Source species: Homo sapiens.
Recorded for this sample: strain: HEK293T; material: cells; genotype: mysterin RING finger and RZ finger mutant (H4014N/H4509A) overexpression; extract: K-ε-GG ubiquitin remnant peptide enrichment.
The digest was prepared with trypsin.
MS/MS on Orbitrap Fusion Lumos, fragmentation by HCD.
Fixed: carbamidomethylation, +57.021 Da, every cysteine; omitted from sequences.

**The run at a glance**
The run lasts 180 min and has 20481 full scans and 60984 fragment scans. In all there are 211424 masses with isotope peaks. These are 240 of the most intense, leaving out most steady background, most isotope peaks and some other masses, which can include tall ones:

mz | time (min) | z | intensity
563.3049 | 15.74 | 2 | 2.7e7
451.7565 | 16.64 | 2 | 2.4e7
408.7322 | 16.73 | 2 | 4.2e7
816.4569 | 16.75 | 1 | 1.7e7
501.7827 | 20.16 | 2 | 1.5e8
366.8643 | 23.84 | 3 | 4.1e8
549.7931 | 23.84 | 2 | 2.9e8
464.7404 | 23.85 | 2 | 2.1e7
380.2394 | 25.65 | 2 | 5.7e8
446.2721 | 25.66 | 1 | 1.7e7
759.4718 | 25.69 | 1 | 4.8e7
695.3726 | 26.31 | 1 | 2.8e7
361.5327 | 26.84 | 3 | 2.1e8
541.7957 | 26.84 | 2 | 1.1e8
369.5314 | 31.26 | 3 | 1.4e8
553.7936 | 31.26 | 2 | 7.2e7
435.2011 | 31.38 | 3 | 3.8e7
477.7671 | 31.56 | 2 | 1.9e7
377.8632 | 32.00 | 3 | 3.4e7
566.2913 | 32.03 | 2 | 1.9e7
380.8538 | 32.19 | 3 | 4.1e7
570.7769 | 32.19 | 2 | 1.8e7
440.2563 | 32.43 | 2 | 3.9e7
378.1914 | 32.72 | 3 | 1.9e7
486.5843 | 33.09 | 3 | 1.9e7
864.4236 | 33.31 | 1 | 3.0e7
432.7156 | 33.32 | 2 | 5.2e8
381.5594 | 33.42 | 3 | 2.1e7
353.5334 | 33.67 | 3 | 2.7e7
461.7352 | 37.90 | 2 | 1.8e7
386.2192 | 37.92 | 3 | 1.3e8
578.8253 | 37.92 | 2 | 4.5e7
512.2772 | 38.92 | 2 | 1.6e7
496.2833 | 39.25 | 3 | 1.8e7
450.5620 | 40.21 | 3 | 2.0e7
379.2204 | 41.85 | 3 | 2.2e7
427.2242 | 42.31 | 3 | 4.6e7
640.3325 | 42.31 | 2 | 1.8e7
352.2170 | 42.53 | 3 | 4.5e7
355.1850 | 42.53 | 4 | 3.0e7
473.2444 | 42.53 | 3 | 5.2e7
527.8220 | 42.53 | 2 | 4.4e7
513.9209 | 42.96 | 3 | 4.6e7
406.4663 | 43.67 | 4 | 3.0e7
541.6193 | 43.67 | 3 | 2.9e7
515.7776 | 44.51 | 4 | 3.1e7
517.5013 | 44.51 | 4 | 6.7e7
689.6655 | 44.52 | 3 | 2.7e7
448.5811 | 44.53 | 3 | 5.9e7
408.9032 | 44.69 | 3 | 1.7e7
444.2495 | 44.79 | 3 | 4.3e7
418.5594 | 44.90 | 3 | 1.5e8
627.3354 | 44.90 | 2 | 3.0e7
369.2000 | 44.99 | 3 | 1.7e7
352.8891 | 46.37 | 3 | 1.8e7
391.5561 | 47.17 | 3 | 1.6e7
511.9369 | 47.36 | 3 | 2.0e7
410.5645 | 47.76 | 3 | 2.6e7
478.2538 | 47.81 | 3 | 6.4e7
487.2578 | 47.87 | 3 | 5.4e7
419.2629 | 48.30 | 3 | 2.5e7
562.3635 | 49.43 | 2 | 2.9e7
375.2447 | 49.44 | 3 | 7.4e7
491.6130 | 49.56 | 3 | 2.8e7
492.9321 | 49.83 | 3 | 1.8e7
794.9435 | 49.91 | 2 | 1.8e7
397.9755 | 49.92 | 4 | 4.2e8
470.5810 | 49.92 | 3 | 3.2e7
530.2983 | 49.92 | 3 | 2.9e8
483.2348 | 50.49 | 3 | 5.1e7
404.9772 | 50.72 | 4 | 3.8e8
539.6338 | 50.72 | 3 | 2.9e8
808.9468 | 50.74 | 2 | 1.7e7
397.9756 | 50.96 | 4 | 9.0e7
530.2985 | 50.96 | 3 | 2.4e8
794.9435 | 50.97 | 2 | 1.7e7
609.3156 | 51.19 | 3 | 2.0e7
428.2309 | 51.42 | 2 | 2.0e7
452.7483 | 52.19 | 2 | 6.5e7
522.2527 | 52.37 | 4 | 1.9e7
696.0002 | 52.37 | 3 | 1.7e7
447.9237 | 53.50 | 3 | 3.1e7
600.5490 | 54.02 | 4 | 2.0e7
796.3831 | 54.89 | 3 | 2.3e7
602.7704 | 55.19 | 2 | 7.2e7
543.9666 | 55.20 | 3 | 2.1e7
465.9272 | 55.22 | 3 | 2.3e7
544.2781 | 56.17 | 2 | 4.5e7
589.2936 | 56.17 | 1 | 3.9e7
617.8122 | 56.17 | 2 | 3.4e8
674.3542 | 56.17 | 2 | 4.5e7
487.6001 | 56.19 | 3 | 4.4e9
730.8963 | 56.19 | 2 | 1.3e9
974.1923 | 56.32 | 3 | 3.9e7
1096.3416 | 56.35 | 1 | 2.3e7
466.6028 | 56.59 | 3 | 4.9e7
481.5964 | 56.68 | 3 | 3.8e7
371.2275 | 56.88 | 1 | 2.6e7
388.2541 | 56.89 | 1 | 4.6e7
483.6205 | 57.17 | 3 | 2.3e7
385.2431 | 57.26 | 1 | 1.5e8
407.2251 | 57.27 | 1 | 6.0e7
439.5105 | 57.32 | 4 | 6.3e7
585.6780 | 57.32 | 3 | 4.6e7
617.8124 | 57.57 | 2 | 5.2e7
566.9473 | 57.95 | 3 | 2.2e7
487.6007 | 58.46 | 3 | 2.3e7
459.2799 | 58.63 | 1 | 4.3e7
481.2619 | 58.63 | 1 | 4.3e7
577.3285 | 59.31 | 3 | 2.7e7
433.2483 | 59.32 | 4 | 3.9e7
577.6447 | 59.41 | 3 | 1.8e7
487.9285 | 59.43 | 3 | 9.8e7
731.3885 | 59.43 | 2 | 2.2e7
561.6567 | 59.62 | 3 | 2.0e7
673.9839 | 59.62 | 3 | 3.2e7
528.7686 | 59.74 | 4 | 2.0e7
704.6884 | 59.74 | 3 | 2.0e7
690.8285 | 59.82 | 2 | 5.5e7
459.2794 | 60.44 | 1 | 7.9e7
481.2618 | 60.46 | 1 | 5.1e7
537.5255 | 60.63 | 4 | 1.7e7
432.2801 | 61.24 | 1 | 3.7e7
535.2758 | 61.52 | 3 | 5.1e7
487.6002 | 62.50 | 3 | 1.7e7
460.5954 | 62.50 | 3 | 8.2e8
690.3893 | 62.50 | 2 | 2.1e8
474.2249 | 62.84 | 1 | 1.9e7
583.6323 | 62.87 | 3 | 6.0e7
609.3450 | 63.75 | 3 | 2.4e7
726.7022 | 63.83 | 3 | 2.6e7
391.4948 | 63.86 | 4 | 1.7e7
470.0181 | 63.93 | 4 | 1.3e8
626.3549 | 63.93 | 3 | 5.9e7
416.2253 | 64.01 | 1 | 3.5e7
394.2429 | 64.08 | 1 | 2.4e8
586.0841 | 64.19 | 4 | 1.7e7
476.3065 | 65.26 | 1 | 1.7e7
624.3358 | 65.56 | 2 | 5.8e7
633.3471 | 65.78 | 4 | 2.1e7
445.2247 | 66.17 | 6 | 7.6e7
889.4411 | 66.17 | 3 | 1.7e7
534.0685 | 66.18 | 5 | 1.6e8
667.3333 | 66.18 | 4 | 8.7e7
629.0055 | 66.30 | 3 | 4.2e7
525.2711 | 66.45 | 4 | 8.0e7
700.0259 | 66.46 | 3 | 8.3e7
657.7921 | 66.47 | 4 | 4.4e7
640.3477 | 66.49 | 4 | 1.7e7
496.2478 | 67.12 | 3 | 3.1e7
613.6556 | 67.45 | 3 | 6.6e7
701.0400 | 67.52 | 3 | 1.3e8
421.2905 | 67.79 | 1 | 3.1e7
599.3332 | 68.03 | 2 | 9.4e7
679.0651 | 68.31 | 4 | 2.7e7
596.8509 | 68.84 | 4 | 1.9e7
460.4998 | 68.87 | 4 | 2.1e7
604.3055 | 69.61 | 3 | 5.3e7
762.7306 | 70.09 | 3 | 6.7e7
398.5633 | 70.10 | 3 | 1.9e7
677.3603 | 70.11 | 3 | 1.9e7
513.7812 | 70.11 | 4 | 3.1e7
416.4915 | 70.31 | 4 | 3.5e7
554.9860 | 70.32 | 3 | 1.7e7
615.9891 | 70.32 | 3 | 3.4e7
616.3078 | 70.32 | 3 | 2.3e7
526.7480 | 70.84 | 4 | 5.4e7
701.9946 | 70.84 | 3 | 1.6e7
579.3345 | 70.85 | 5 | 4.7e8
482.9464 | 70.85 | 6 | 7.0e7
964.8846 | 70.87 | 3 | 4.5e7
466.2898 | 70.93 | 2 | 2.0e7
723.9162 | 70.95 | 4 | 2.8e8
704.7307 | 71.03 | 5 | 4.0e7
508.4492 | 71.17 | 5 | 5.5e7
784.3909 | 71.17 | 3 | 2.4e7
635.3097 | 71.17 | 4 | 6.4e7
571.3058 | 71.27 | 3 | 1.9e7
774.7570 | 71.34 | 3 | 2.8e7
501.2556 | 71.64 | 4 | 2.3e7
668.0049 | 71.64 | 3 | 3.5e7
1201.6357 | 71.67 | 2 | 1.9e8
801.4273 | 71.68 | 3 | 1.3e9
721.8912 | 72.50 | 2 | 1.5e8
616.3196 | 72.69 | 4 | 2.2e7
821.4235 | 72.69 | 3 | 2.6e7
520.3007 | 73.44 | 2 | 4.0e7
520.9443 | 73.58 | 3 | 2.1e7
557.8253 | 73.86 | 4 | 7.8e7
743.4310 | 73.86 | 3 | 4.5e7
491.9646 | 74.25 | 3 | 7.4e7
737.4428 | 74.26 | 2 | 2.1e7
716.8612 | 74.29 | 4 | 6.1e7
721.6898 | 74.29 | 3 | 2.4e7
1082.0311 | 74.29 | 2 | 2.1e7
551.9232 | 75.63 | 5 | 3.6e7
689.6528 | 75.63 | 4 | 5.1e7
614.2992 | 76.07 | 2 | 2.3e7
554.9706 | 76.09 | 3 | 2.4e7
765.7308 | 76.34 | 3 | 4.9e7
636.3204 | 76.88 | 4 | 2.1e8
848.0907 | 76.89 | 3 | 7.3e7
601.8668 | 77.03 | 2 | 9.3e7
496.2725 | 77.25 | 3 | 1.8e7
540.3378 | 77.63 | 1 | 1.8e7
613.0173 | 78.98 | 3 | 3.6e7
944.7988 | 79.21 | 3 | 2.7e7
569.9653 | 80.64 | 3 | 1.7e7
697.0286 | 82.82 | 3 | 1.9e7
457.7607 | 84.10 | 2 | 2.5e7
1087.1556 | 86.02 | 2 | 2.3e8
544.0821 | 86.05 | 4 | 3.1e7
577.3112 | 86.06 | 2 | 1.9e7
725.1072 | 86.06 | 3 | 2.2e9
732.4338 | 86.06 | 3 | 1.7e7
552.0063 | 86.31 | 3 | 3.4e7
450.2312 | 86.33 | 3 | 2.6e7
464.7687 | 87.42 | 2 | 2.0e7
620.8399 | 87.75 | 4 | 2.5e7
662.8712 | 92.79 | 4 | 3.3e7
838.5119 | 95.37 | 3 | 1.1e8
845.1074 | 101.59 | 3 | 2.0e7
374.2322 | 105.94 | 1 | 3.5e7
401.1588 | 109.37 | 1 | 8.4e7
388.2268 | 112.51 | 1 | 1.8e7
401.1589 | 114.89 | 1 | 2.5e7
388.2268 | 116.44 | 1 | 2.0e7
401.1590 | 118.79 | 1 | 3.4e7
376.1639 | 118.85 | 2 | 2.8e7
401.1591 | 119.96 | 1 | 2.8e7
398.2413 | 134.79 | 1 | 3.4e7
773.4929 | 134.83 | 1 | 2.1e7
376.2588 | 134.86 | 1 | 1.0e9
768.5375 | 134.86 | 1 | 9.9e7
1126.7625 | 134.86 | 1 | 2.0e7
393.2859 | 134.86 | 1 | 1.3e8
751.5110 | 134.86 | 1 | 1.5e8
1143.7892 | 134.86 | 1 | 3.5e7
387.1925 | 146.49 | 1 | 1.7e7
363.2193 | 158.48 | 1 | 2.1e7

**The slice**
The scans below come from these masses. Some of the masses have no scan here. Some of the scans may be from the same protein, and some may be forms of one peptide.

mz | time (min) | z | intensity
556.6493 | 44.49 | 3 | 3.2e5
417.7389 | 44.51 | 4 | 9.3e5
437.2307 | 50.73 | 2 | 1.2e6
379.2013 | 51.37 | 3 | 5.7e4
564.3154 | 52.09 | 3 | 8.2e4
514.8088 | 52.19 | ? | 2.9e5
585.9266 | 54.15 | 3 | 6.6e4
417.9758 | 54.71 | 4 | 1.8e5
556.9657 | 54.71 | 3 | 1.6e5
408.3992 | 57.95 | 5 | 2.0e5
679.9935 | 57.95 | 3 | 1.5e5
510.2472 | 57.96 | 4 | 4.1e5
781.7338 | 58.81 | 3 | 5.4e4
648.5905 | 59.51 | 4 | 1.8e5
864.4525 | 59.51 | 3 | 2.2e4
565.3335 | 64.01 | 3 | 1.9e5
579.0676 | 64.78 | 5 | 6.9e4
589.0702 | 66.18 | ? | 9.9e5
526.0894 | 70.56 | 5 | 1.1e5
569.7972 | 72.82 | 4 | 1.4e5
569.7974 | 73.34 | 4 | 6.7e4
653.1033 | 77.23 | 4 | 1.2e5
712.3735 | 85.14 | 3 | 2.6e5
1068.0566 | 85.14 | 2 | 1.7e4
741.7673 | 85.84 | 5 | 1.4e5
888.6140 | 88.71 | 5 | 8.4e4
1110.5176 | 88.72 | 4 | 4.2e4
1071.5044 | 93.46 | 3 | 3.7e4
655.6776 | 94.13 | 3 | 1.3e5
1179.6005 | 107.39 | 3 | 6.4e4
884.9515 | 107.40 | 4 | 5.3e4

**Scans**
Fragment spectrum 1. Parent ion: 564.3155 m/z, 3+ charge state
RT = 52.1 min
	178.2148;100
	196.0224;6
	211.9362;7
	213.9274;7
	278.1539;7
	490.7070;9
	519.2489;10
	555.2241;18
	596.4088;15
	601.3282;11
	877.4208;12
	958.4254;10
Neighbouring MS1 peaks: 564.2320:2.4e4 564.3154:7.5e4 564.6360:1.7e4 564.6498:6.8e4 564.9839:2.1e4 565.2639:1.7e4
Marked peaks:
- 278.1539: y2
- 877.4208: y6
- 596.4088: b6
Shortlist: {"KAAVLIFANK(gg)QDMK": "60%"}
Source protein: ADP-ribosylation factor-like protein 5B (ARL5B, Q96KC2), if the peptide is right

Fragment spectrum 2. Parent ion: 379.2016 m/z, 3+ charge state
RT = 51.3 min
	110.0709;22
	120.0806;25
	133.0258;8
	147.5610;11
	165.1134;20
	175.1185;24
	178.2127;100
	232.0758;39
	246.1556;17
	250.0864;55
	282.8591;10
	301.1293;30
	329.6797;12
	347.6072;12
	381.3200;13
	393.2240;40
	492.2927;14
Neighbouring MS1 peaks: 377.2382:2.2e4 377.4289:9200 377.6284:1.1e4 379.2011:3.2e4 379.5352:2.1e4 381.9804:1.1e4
Marked peaks:
- 175.1185: y1
- 246.1556: y2
- 393.2240: y3
- 492.2927: y4
- 301.1293: b2
- 110.0709: imm. H
- 120.0806: imm. F
Shortlist: {"YHTEIVFAR": "99%"}
Source protein: Sodium/potassium-transporting ATPase subunit alpha-1 (ATP1A1, P05023)

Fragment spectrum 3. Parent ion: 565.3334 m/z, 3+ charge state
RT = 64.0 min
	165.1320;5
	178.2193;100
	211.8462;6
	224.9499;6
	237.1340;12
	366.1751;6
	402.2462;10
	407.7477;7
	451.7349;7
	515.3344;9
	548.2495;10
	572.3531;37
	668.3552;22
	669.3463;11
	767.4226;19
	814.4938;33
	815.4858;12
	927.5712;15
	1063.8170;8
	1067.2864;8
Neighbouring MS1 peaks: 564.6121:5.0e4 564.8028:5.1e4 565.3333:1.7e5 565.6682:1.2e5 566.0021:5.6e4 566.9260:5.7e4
Marked peaks:
- 402.2462: y4
- 515.3344: y5
- 572.3531: y6
- 814.4938: y7
- 407.7477: y7²⁺
- 927.5712: y8
- 237.1340: b2
- 668.3552: b6
- 767.4226: b7
Shortlist: {"HVVFGQVIK(gg)GIGVAR": "99%"}
Source protein: Peptidyl-prolyl cis-trans isomerase D (PPID, Q08752)

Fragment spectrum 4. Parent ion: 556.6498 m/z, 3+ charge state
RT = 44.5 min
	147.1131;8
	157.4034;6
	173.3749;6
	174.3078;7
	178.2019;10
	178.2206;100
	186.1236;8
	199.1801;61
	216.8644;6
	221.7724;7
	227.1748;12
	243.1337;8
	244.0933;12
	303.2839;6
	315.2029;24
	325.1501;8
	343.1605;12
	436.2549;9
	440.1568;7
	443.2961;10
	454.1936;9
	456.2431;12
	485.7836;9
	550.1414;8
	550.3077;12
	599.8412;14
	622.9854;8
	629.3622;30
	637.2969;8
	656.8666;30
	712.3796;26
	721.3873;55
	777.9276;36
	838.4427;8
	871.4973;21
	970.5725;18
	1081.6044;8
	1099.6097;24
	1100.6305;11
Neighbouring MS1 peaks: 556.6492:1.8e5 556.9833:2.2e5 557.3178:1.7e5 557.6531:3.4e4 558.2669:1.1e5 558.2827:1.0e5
Marked peaks:
- 147.1131: y1
- 315.2029: y3
- 443.2961: y4
- 629.3622: y6
- 871.4973: y7
- 436.2549: y7²⁺
- 970.5725: y8
- 485.7836: y8²⁺
- 1099.6097: y9
- 550.3077: y9²⁺
- 599.8412: y10²⁺
- 656.8666: y11²⁺
- 721.3873: y12²⁺
- 777.9276: y13²⁺
- 227.1748: b2
- 1081.6044: y9-H2O
- 712.3796: y12-H2O²⁺
- 199.1801: a2
- 243.1337: LE internal
- 244.0933: EN internal
- 325.1501: ENV-H2O internal
- 343.1605: ENV internal
- 456.2431: LENV internal
Shortlist: {"ILENVEVK(gg)GEKPAK": "99%"}
Source protein: Peptidyl-prolyl cis-trans isomerase D (PPID, Q08752)

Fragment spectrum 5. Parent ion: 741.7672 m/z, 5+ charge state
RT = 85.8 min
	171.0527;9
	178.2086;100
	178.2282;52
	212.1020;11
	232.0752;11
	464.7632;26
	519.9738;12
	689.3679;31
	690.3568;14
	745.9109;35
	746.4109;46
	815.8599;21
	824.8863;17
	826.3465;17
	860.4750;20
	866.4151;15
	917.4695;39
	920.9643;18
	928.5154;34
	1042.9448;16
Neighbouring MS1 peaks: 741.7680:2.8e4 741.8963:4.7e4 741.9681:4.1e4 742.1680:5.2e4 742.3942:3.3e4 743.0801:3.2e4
Marked peaks:
- 689.3679: y10²⁺
- 745.9109: y11²⁺
- 917.4695: y14²⁺
- 232.0752: b2
- 826.3465: b8
- 815.8599: b15²⁺
- 1042.9448: b19-NH3²⁺
- 746.4109: y11²⁺ iso1
Shortlist: {"ACVVHGSDLKDMTSEQLDDILK(gg)YHTEIVFAR": "60%"}
Source protein: Sodium/potassium-transporting ATPase subunit alpha-1 (ATP1A1, P05023), if the peptide is right

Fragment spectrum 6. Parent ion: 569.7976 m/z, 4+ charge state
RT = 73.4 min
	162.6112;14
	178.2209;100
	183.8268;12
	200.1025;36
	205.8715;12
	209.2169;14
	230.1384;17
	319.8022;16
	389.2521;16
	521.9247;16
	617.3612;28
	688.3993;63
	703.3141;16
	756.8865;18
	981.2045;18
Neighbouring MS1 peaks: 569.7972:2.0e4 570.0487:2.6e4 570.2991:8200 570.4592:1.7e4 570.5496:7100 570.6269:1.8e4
Marked peaks:
- 389.2521: y2
- 617.3612: y4
- 688.3993: y5
- 230.1384: y5³⁺
- 200.1025: b2
Shortlist: {"AQGWQGLKEYDQALADLK(gg)K": "55%"}
Source protein: Peptidyl-prolyl cis-trans isomerase D (PPID, Q08752), if the peptide is right

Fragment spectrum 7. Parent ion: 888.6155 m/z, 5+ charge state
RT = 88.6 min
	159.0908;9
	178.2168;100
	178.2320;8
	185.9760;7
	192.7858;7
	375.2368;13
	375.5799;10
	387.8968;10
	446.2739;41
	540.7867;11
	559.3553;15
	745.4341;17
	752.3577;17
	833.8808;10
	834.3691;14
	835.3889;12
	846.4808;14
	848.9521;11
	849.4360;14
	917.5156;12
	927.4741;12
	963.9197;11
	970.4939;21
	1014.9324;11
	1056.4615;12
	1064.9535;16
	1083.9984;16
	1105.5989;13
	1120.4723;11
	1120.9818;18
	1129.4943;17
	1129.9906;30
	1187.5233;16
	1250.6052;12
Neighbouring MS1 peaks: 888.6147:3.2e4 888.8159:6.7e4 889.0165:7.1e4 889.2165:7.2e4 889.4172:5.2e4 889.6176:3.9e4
Marked peaks:
- 375.2368: y3
- 446.2739: y4
- 559.3553: y5
- 745.4341: y6
- 846.4808: y7
- 917.5156: y8
- 1105.5989: y10
- 848.9521: y14²⁺
- 970.4939: y17²⁺
- 963.9197: b16²⁺
- 1064.9535: b18²⁺
- 1129.4943: b19²⁺
- 1056.4615: b18-NH3²⁺
- 1120.4723: b19-H2O²⁺
- 1120.9818: b19-NH3²⁺
- 159.0908: imm. W
- 1129.9906: b19²⁺ iso1
Shortlist: {"MTVAHMWFDNQIHEADTTENQSGVSFDK(gg)TSATWLALSR": "90%"}
Source protein: Sodium/potassium-transporting ATPase subunit alpha-1 (ATP1A1, P05023)

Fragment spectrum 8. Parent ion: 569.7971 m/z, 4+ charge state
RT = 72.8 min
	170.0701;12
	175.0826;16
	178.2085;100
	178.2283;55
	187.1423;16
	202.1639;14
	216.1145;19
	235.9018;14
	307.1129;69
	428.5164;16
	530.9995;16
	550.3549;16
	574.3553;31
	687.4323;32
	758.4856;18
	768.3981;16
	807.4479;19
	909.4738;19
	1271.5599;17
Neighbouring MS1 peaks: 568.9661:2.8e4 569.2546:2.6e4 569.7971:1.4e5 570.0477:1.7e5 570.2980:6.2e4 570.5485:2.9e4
Marked peaks:
- 574.3553: y5
- 687.4323: y6
- 758.4856: y7
- 768.3981: y12²⁺
Shortlist: {"AQGWQGLK(gg)EYDQALADLKK": "60%"}
Source protein: Peptidyl-prolyl cis-trans isomerase D (PPID, Q08752), if the peptide is right

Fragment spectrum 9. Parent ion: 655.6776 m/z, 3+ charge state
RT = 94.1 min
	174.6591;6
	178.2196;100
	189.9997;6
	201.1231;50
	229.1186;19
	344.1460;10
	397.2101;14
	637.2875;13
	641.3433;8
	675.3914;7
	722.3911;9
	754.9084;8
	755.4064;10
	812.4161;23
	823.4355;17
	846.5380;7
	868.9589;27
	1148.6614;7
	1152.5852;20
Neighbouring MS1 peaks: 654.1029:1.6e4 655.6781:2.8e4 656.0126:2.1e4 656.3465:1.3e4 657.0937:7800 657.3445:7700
Marked peaks:
- 722.3911: y5
- 823.4355: y6
- 1152.5852: y9
- 754.9084: y12²⁺
- 812.4161: y13²⁺
- 868.9589: y14²⁺
- 229.1186: b2
- 201.1231: a2
- 344.1460: LDD internal
- 755.4064: y12²⁺ iso1
Shortlist: {"DLLDDLKSELTGK(gg)FEK": "85%"}
Source protein: Annexin A5 (ANXA5, P08758)

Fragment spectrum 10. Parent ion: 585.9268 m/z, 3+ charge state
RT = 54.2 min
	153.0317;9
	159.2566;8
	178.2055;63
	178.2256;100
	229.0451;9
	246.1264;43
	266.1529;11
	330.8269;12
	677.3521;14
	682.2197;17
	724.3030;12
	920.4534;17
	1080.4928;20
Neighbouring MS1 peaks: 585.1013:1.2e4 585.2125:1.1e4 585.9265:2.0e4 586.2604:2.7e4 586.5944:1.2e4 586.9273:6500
Marked peaks:
- 677.3521: y4
- 920.4534: y7
- 1080.4928: y8
- 246.1264: a2
Shortlist: {"CIELCCGSVK(gg)EMR": "90%"}
Source protein: Sodium/potassium-transporting ATPase subunit alpha-1 (ATP1A1, P05023)

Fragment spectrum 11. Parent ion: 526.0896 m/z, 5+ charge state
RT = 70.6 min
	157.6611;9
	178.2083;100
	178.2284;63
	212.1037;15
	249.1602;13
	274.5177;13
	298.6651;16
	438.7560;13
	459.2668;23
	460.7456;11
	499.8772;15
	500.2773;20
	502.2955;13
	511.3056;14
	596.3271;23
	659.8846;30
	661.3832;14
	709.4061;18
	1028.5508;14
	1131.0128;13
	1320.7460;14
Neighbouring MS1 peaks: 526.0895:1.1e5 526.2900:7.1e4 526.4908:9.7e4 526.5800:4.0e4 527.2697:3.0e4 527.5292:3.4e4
Marked peaks:
- 459.2668: y4
- 596.3271: y5
- 298.6651: y5²⁺
- 709.4061: y6
- 511.3056: y9²⁺
- 659.8846: y12²⁺
- 661.3832: y17³⁺
- 438.7560: y8-NH3²⁺
- 212.1037: b2-H2O
Shortlist: {"QTTSNLGHLNK(gg)PSIQALIHGLNR": "90%"}
Source protein: 26S proteasome non-ATPase regulatory subunit 14 (PSMD14, O00487)

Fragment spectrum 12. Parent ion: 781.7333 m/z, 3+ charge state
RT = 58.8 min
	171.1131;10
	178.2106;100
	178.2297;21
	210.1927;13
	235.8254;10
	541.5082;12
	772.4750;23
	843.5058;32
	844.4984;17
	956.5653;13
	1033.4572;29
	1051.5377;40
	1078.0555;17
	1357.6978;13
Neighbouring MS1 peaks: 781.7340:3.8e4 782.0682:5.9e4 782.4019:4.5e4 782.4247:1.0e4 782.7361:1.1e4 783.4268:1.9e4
Marked peaks:
- 772.4750: y6
- 843.5058: y7
- 171.1131: b2
- 1033.4572: b9
- 1078.0555: y18-H2O²⁺
Shortlist: {"AVEEEDKMTPEQLAIK(gg)NVGK": "60%"}
Source protein: 26S proteasome non-ATPase regulatory subunit 14 (PSMD14, O00487), if the peptide is right

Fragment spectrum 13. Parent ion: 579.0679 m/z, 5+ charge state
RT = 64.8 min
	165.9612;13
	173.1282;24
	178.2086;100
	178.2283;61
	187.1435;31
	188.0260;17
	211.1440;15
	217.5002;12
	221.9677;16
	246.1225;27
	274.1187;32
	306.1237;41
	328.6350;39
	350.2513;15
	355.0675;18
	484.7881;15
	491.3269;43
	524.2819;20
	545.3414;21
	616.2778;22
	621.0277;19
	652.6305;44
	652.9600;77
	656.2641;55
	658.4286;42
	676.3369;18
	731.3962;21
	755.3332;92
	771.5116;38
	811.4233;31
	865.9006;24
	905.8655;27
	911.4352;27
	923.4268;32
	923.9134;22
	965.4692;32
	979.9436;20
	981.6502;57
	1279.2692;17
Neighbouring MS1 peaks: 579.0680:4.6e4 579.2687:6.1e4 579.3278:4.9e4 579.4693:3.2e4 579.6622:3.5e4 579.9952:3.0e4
Marked peaks:
- 173.1282: y3²⁺
- 676.3369: y10²⁺
- 865.9006: y13²⁺
- 923.4268: y14²⁺
- 274.1187: b2
- 246.1225: a2
Shortlist: {"SWMEGLTLQDYSEHCK(gg)HNESVVK": "45%", "SWMEGLTLQDYSEHCKHNESVVK(gg)": "15%"}
Too few site-determining ions to place the modification firmly.
Source protein: 26S proteasome non-ATPase regulatory subunit 14 (PSMD14, O00487), if the peptide is right

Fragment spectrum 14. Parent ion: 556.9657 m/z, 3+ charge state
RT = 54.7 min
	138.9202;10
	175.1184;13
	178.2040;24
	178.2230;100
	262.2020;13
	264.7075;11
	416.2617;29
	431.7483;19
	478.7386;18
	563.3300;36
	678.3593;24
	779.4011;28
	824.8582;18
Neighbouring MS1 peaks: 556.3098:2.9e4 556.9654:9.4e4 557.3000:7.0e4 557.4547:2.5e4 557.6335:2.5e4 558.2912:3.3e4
Marked peaks:
- 175.1184: y1
- 416.2617: y4
- 563.3300: y5
- 678.3593: y6
- 779.4011: y7
Shortlist: {"SPNHVK(gg)ITDFGLAR": "90%"}
Source protein: Receptor tyrosine-protein kinase erbB-2 (ERBB2, P04626) (or a close relative)

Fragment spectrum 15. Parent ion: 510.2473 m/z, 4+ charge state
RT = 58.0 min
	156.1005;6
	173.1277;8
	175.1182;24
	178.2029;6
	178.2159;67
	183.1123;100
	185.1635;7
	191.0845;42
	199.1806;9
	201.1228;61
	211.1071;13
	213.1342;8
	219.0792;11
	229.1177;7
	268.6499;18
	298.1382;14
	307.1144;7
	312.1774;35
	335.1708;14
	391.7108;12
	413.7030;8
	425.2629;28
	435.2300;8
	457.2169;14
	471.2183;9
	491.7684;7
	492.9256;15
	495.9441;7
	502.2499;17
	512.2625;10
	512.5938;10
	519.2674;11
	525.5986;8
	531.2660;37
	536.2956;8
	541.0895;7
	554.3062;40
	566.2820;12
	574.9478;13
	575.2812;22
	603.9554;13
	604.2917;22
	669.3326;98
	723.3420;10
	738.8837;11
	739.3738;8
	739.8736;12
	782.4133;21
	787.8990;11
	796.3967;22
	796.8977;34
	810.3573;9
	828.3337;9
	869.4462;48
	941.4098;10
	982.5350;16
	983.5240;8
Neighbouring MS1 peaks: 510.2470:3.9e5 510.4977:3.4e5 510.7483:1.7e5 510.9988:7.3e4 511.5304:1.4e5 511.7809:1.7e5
Marked peaks:
- 175.1182: y1
- 312.1774: y2
- 425.2629: y3
- 213.1342: y3²⁺
- 554.3062: y4
- 669.3326: y5
- 335.1708: y5²⁺
- 782.4133: y6
- 391.7108: y6²⁺
- 869.4462: y7
- 435.2300: y7²⁺
- 982.5350: y8
- 491.7684: y8²⁺
- 738.8837: y11²⁺
- 492.9256: y11³⁺
- 796.3967: y12²⁺
- 531.2660: y12³⁺
- 574.9478: y13³⁺
- 603.9554: y14³⁺
- 229.1177: b2
- 457.2169: b11³⁺
- 536.2956: y4-H2O
- 268.6499: y4-H2O²⁺
- 211.1071: b2-H2O
- 298.1382: b3-H2O
- 201.1228: a2
- 191.0845: SM-CO internal
- 219.0792: SM internal
- 575.2812: y13³⁺ iso1
- 604.2917: y14³⁺ iso1
- 796.8977: y12²⁺ iso1
Shortlist: {"EVSMDDHK(gg)LSLDELHR": "99%"}
Source protein: Sodium/potassium-transporting ATPase subunit alpha-1 (ATP1A1, P05023)

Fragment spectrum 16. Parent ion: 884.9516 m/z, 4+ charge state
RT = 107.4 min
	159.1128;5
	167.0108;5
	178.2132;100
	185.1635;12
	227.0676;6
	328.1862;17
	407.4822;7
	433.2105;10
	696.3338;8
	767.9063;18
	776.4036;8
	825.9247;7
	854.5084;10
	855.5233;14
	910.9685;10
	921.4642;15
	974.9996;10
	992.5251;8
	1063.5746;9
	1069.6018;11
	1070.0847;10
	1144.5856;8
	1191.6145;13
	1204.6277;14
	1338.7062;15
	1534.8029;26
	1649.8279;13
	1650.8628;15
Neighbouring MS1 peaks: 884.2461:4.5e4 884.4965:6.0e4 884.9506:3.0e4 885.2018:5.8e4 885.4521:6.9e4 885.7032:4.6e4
Marked peaks:
- 992.5251: y7
- 1063.5746: y8
- 1191.6145: y9
- 1338.7062: y10
- 1534.8029: y12
- 767.9063: y12²⁺
- 1649.8279: y13
- 974.9996: y16²⁺
- 328.1862: b3
- 776.4036: b7
- 185.1635: a2
- 433.2105: DVFA internal
Shortlist: {"VIDVFAMPQSGTGVSVEAVDPVFQAK(gg)MLDMLK": "85%"}
Source protein: 26S proteasome non-ATPase regulatory subunit 14 (PSMD14, O00487)

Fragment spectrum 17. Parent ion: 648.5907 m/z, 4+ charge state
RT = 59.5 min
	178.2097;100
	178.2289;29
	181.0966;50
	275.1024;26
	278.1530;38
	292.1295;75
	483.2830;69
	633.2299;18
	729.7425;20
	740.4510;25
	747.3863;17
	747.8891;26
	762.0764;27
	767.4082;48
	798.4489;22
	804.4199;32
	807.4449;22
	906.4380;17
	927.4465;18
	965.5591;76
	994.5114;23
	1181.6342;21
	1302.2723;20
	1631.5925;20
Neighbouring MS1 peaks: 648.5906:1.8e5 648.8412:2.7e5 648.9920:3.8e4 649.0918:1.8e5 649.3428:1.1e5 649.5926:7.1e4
Marked peaks:
- 278.1530: y2
- 740.4510: y6
- 965.5591: y8
- 483.2830: y8²⁺
- 1181.6342: y10
- 747.3863: y13²⁺
- 804.4199: y14²⁺
- 767.4082: y19³⁺
- 292.1295: b2
- 275.1024: b2-NH3
- 747.8891: y13²⁺ iso1
Shortlist: {"YQLSIHK(gg)NPNTSEPQHLLVMK": "90%"}
Source protein: Sodium/potassium-transporting ATPase subunit alpha-1 (ATP1A1, P05023)

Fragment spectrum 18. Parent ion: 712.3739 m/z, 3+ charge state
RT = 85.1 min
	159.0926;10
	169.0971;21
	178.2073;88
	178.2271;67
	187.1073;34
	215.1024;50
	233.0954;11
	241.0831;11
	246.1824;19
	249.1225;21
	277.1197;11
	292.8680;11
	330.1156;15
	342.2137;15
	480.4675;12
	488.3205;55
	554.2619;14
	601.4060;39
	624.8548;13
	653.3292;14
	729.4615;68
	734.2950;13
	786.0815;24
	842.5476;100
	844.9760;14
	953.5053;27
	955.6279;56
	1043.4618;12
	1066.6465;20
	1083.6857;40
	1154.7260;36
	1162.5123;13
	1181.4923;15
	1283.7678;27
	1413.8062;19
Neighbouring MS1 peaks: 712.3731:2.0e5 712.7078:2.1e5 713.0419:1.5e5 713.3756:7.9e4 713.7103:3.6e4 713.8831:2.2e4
Marked peaks:
- 246.1824: y2
- 488.3205: y3
- 601.4060: y4
- 729.4615: y5
- 842.5476: y6
- 955.6279: y7
- 1083.6857: y8
- 1154.7260: y9
- 1283.7678: y10
- 844.9760: y13²⁺
- 215.1024: b2
- 1066.6465: y8-NH3
- 187.1073: a2
- 233.0954: MT internal
- 249.1225: TF internal
- 277.1197: FE internal
- 342.2137: K(gg)V internal
Shortlist: {"VDMTFEEEAQLLQLK(gg)VK": "99%"}
Source protein: Peptidyl-prolyl cis-trans isomerase FKBP8 (FKBP8, Q14318)

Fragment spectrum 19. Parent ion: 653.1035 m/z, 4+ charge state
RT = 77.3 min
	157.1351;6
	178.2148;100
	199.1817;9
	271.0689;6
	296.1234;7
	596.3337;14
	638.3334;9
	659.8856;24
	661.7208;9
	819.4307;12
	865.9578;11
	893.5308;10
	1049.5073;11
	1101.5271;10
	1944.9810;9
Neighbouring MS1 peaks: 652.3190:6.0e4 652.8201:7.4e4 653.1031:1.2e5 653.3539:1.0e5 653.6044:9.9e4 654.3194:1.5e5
Marked peaks:
- 596.3337: y5
- 893.5308: y8
- 659.8856: y12²⁺
- 1049.5073: b10
- 296.1234: b3-H2O
Shortlist: {"(pyro)-QTTSNLGHLNK(gg)PSIQALIHGLNR": "60%"}
Source protein: 26S proteasome non-ATPase regulatory subunit 14 (PSMD14, O00487), if the peptide is right

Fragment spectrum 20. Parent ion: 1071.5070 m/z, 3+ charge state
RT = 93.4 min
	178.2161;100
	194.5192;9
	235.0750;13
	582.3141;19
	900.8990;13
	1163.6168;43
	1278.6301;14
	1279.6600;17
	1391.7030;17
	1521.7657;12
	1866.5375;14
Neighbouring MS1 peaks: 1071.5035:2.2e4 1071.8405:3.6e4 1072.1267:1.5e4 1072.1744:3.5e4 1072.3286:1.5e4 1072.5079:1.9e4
Marked peaks:
- 1163.6168: y9
- 582.3141: y9²⁺
- 1278.6301: y10
- 1391.7030: y11
- 235.0750: b2
Shortlist: {"M(ox)SNWQGAIDSCLEALELDPSNTK(gg)ALYR": "60%"}
Source protein: Peptidyl-prolyl cis-trans isomerase D (PPID, Q08752), if the peptide is right

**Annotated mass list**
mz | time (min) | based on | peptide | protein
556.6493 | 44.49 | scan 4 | ILENVEVK(gg)GEKPAK | PPID
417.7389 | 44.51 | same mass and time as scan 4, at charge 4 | ILENVEVK(gg)GEKPAK | PPID
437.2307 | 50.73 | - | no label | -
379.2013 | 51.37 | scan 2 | YHTEIVFAR | ATP1A1
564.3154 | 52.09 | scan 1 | KAAVLIFANK(gg)QDMK (uncertain) | ARL5B, if the peptide is right
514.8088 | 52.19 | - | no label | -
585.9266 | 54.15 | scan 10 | CIELCCGSVK(gg)EMR | ATP1A1
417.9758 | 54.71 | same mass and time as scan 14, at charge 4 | SPNHVK(gg)ITDFGLAR | ERBB2 (or a close relative)
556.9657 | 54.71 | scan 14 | SPNHVK(gg)ITDFGLAR | ERBB2 (or a close relative)
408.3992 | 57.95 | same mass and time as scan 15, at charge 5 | EVSMDDHK(gg)LSLDELHR | ATP1A1
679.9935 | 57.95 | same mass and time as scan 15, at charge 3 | EVSMDDHK(gg)LSLDELHR | ATP1A1
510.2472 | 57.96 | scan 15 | EVSMDDHK(gg)LSLDELHR | ATP1A1
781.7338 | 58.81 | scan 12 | AVEEEDKMTPEQLAIK(gg)NVGK (uncertain) | PSMD14, if the peptide is right
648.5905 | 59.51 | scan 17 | YQLSIHK(gg)NPNTSEPQHLLVMK | ATP1A1
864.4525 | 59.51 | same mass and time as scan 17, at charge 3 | YQLSIHK(gg)NPNTSEPQHLLVMK | ATP1A1
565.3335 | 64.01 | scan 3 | HVVFGQVIK(gg)GIGVAR | PPID
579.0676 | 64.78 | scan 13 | SWMEGLTLQDYSEHCK(gg)HNESVVK (only a guess) | PSMD14, if the peptide is right
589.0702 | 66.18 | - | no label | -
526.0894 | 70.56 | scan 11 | QTTSNLGHLNK(gg)PSIQALIHGLNR | PSMD14
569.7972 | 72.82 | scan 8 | AQGWQGLK(gg)EYDQALADLKK (uncertain) | PPID, if the peptide is right
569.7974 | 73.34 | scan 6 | AQGWQGLKEYDQALADLK(gg)K (uncertain) | PPID, if the peptide is right
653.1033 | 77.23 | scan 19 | (pyro)-QTTSNLGHLNK(gg)PSIQALIHGLNR (uncertain) | PSMD14, if the peptide is right
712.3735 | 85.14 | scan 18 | VDMTFEEEAQLLQLK(gg)VK | FKBP8
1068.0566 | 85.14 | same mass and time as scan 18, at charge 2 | VDMTFEEEAQLLQLK(gg)VK | FKBP8
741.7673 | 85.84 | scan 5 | ACVVHGSDLKDMTSEQLDDILK(gg)YHTEIVFAR (uncertain) | ATP1A1, if the peptide is right
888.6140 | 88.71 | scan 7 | MTVAHMWFDNQIHEADTTENQSGVSFDK(gg)TSATWLALSR | ATP1A1
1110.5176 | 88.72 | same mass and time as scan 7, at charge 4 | MTVAHMWFDNQIHEADTTENQSGVSFDK(gg)TSATWLALSR | ATP1A1
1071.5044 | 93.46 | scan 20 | M(ox)SNWQGAIDSCLEALELDPSNTK(gg)ALYR (uncertain) | PPID, if the peptide is right
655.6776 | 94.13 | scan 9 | DLLDDLKSELTGK(gg)FEK | ANXA5
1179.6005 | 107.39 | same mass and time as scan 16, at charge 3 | VIDVFAMPQSGTGVSVEAVDPVFQAK(gg)MLDMLK | PSMD14
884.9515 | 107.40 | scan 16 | VIDVFAMPQSGTGVSVEAVDPVFQAK(gg)MLDMLK | PSMD14

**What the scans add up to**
- Scans 2, 7, 10, 15 and 17: 5 peptides of Sodium/potassium-transporting ATPase subunit alpha-1 (ATP1A1, P05023). These scans cover residues 38-53, 386-423, 459-471, 488-508 and 684-692 of its 1023 residues. Scan 5 may belong here too.
- Scans 3 and 4: 2 peptides of Peptidyl-prolyl cis-trans isomerase D (PPID, Q08752). These scans cover residues 146-174 of its 370 residues. Scans 6, 8 and 20 may belong here too.
- Scans 11 and 16: 2 peptides of 26S proteasome non-ATPase regulatory subunit 14 (PSMD14, O00487). These scans cover residues 69-100 and 176-198 of its 310 residues. Scans 12, 13 and 19 may belong here too.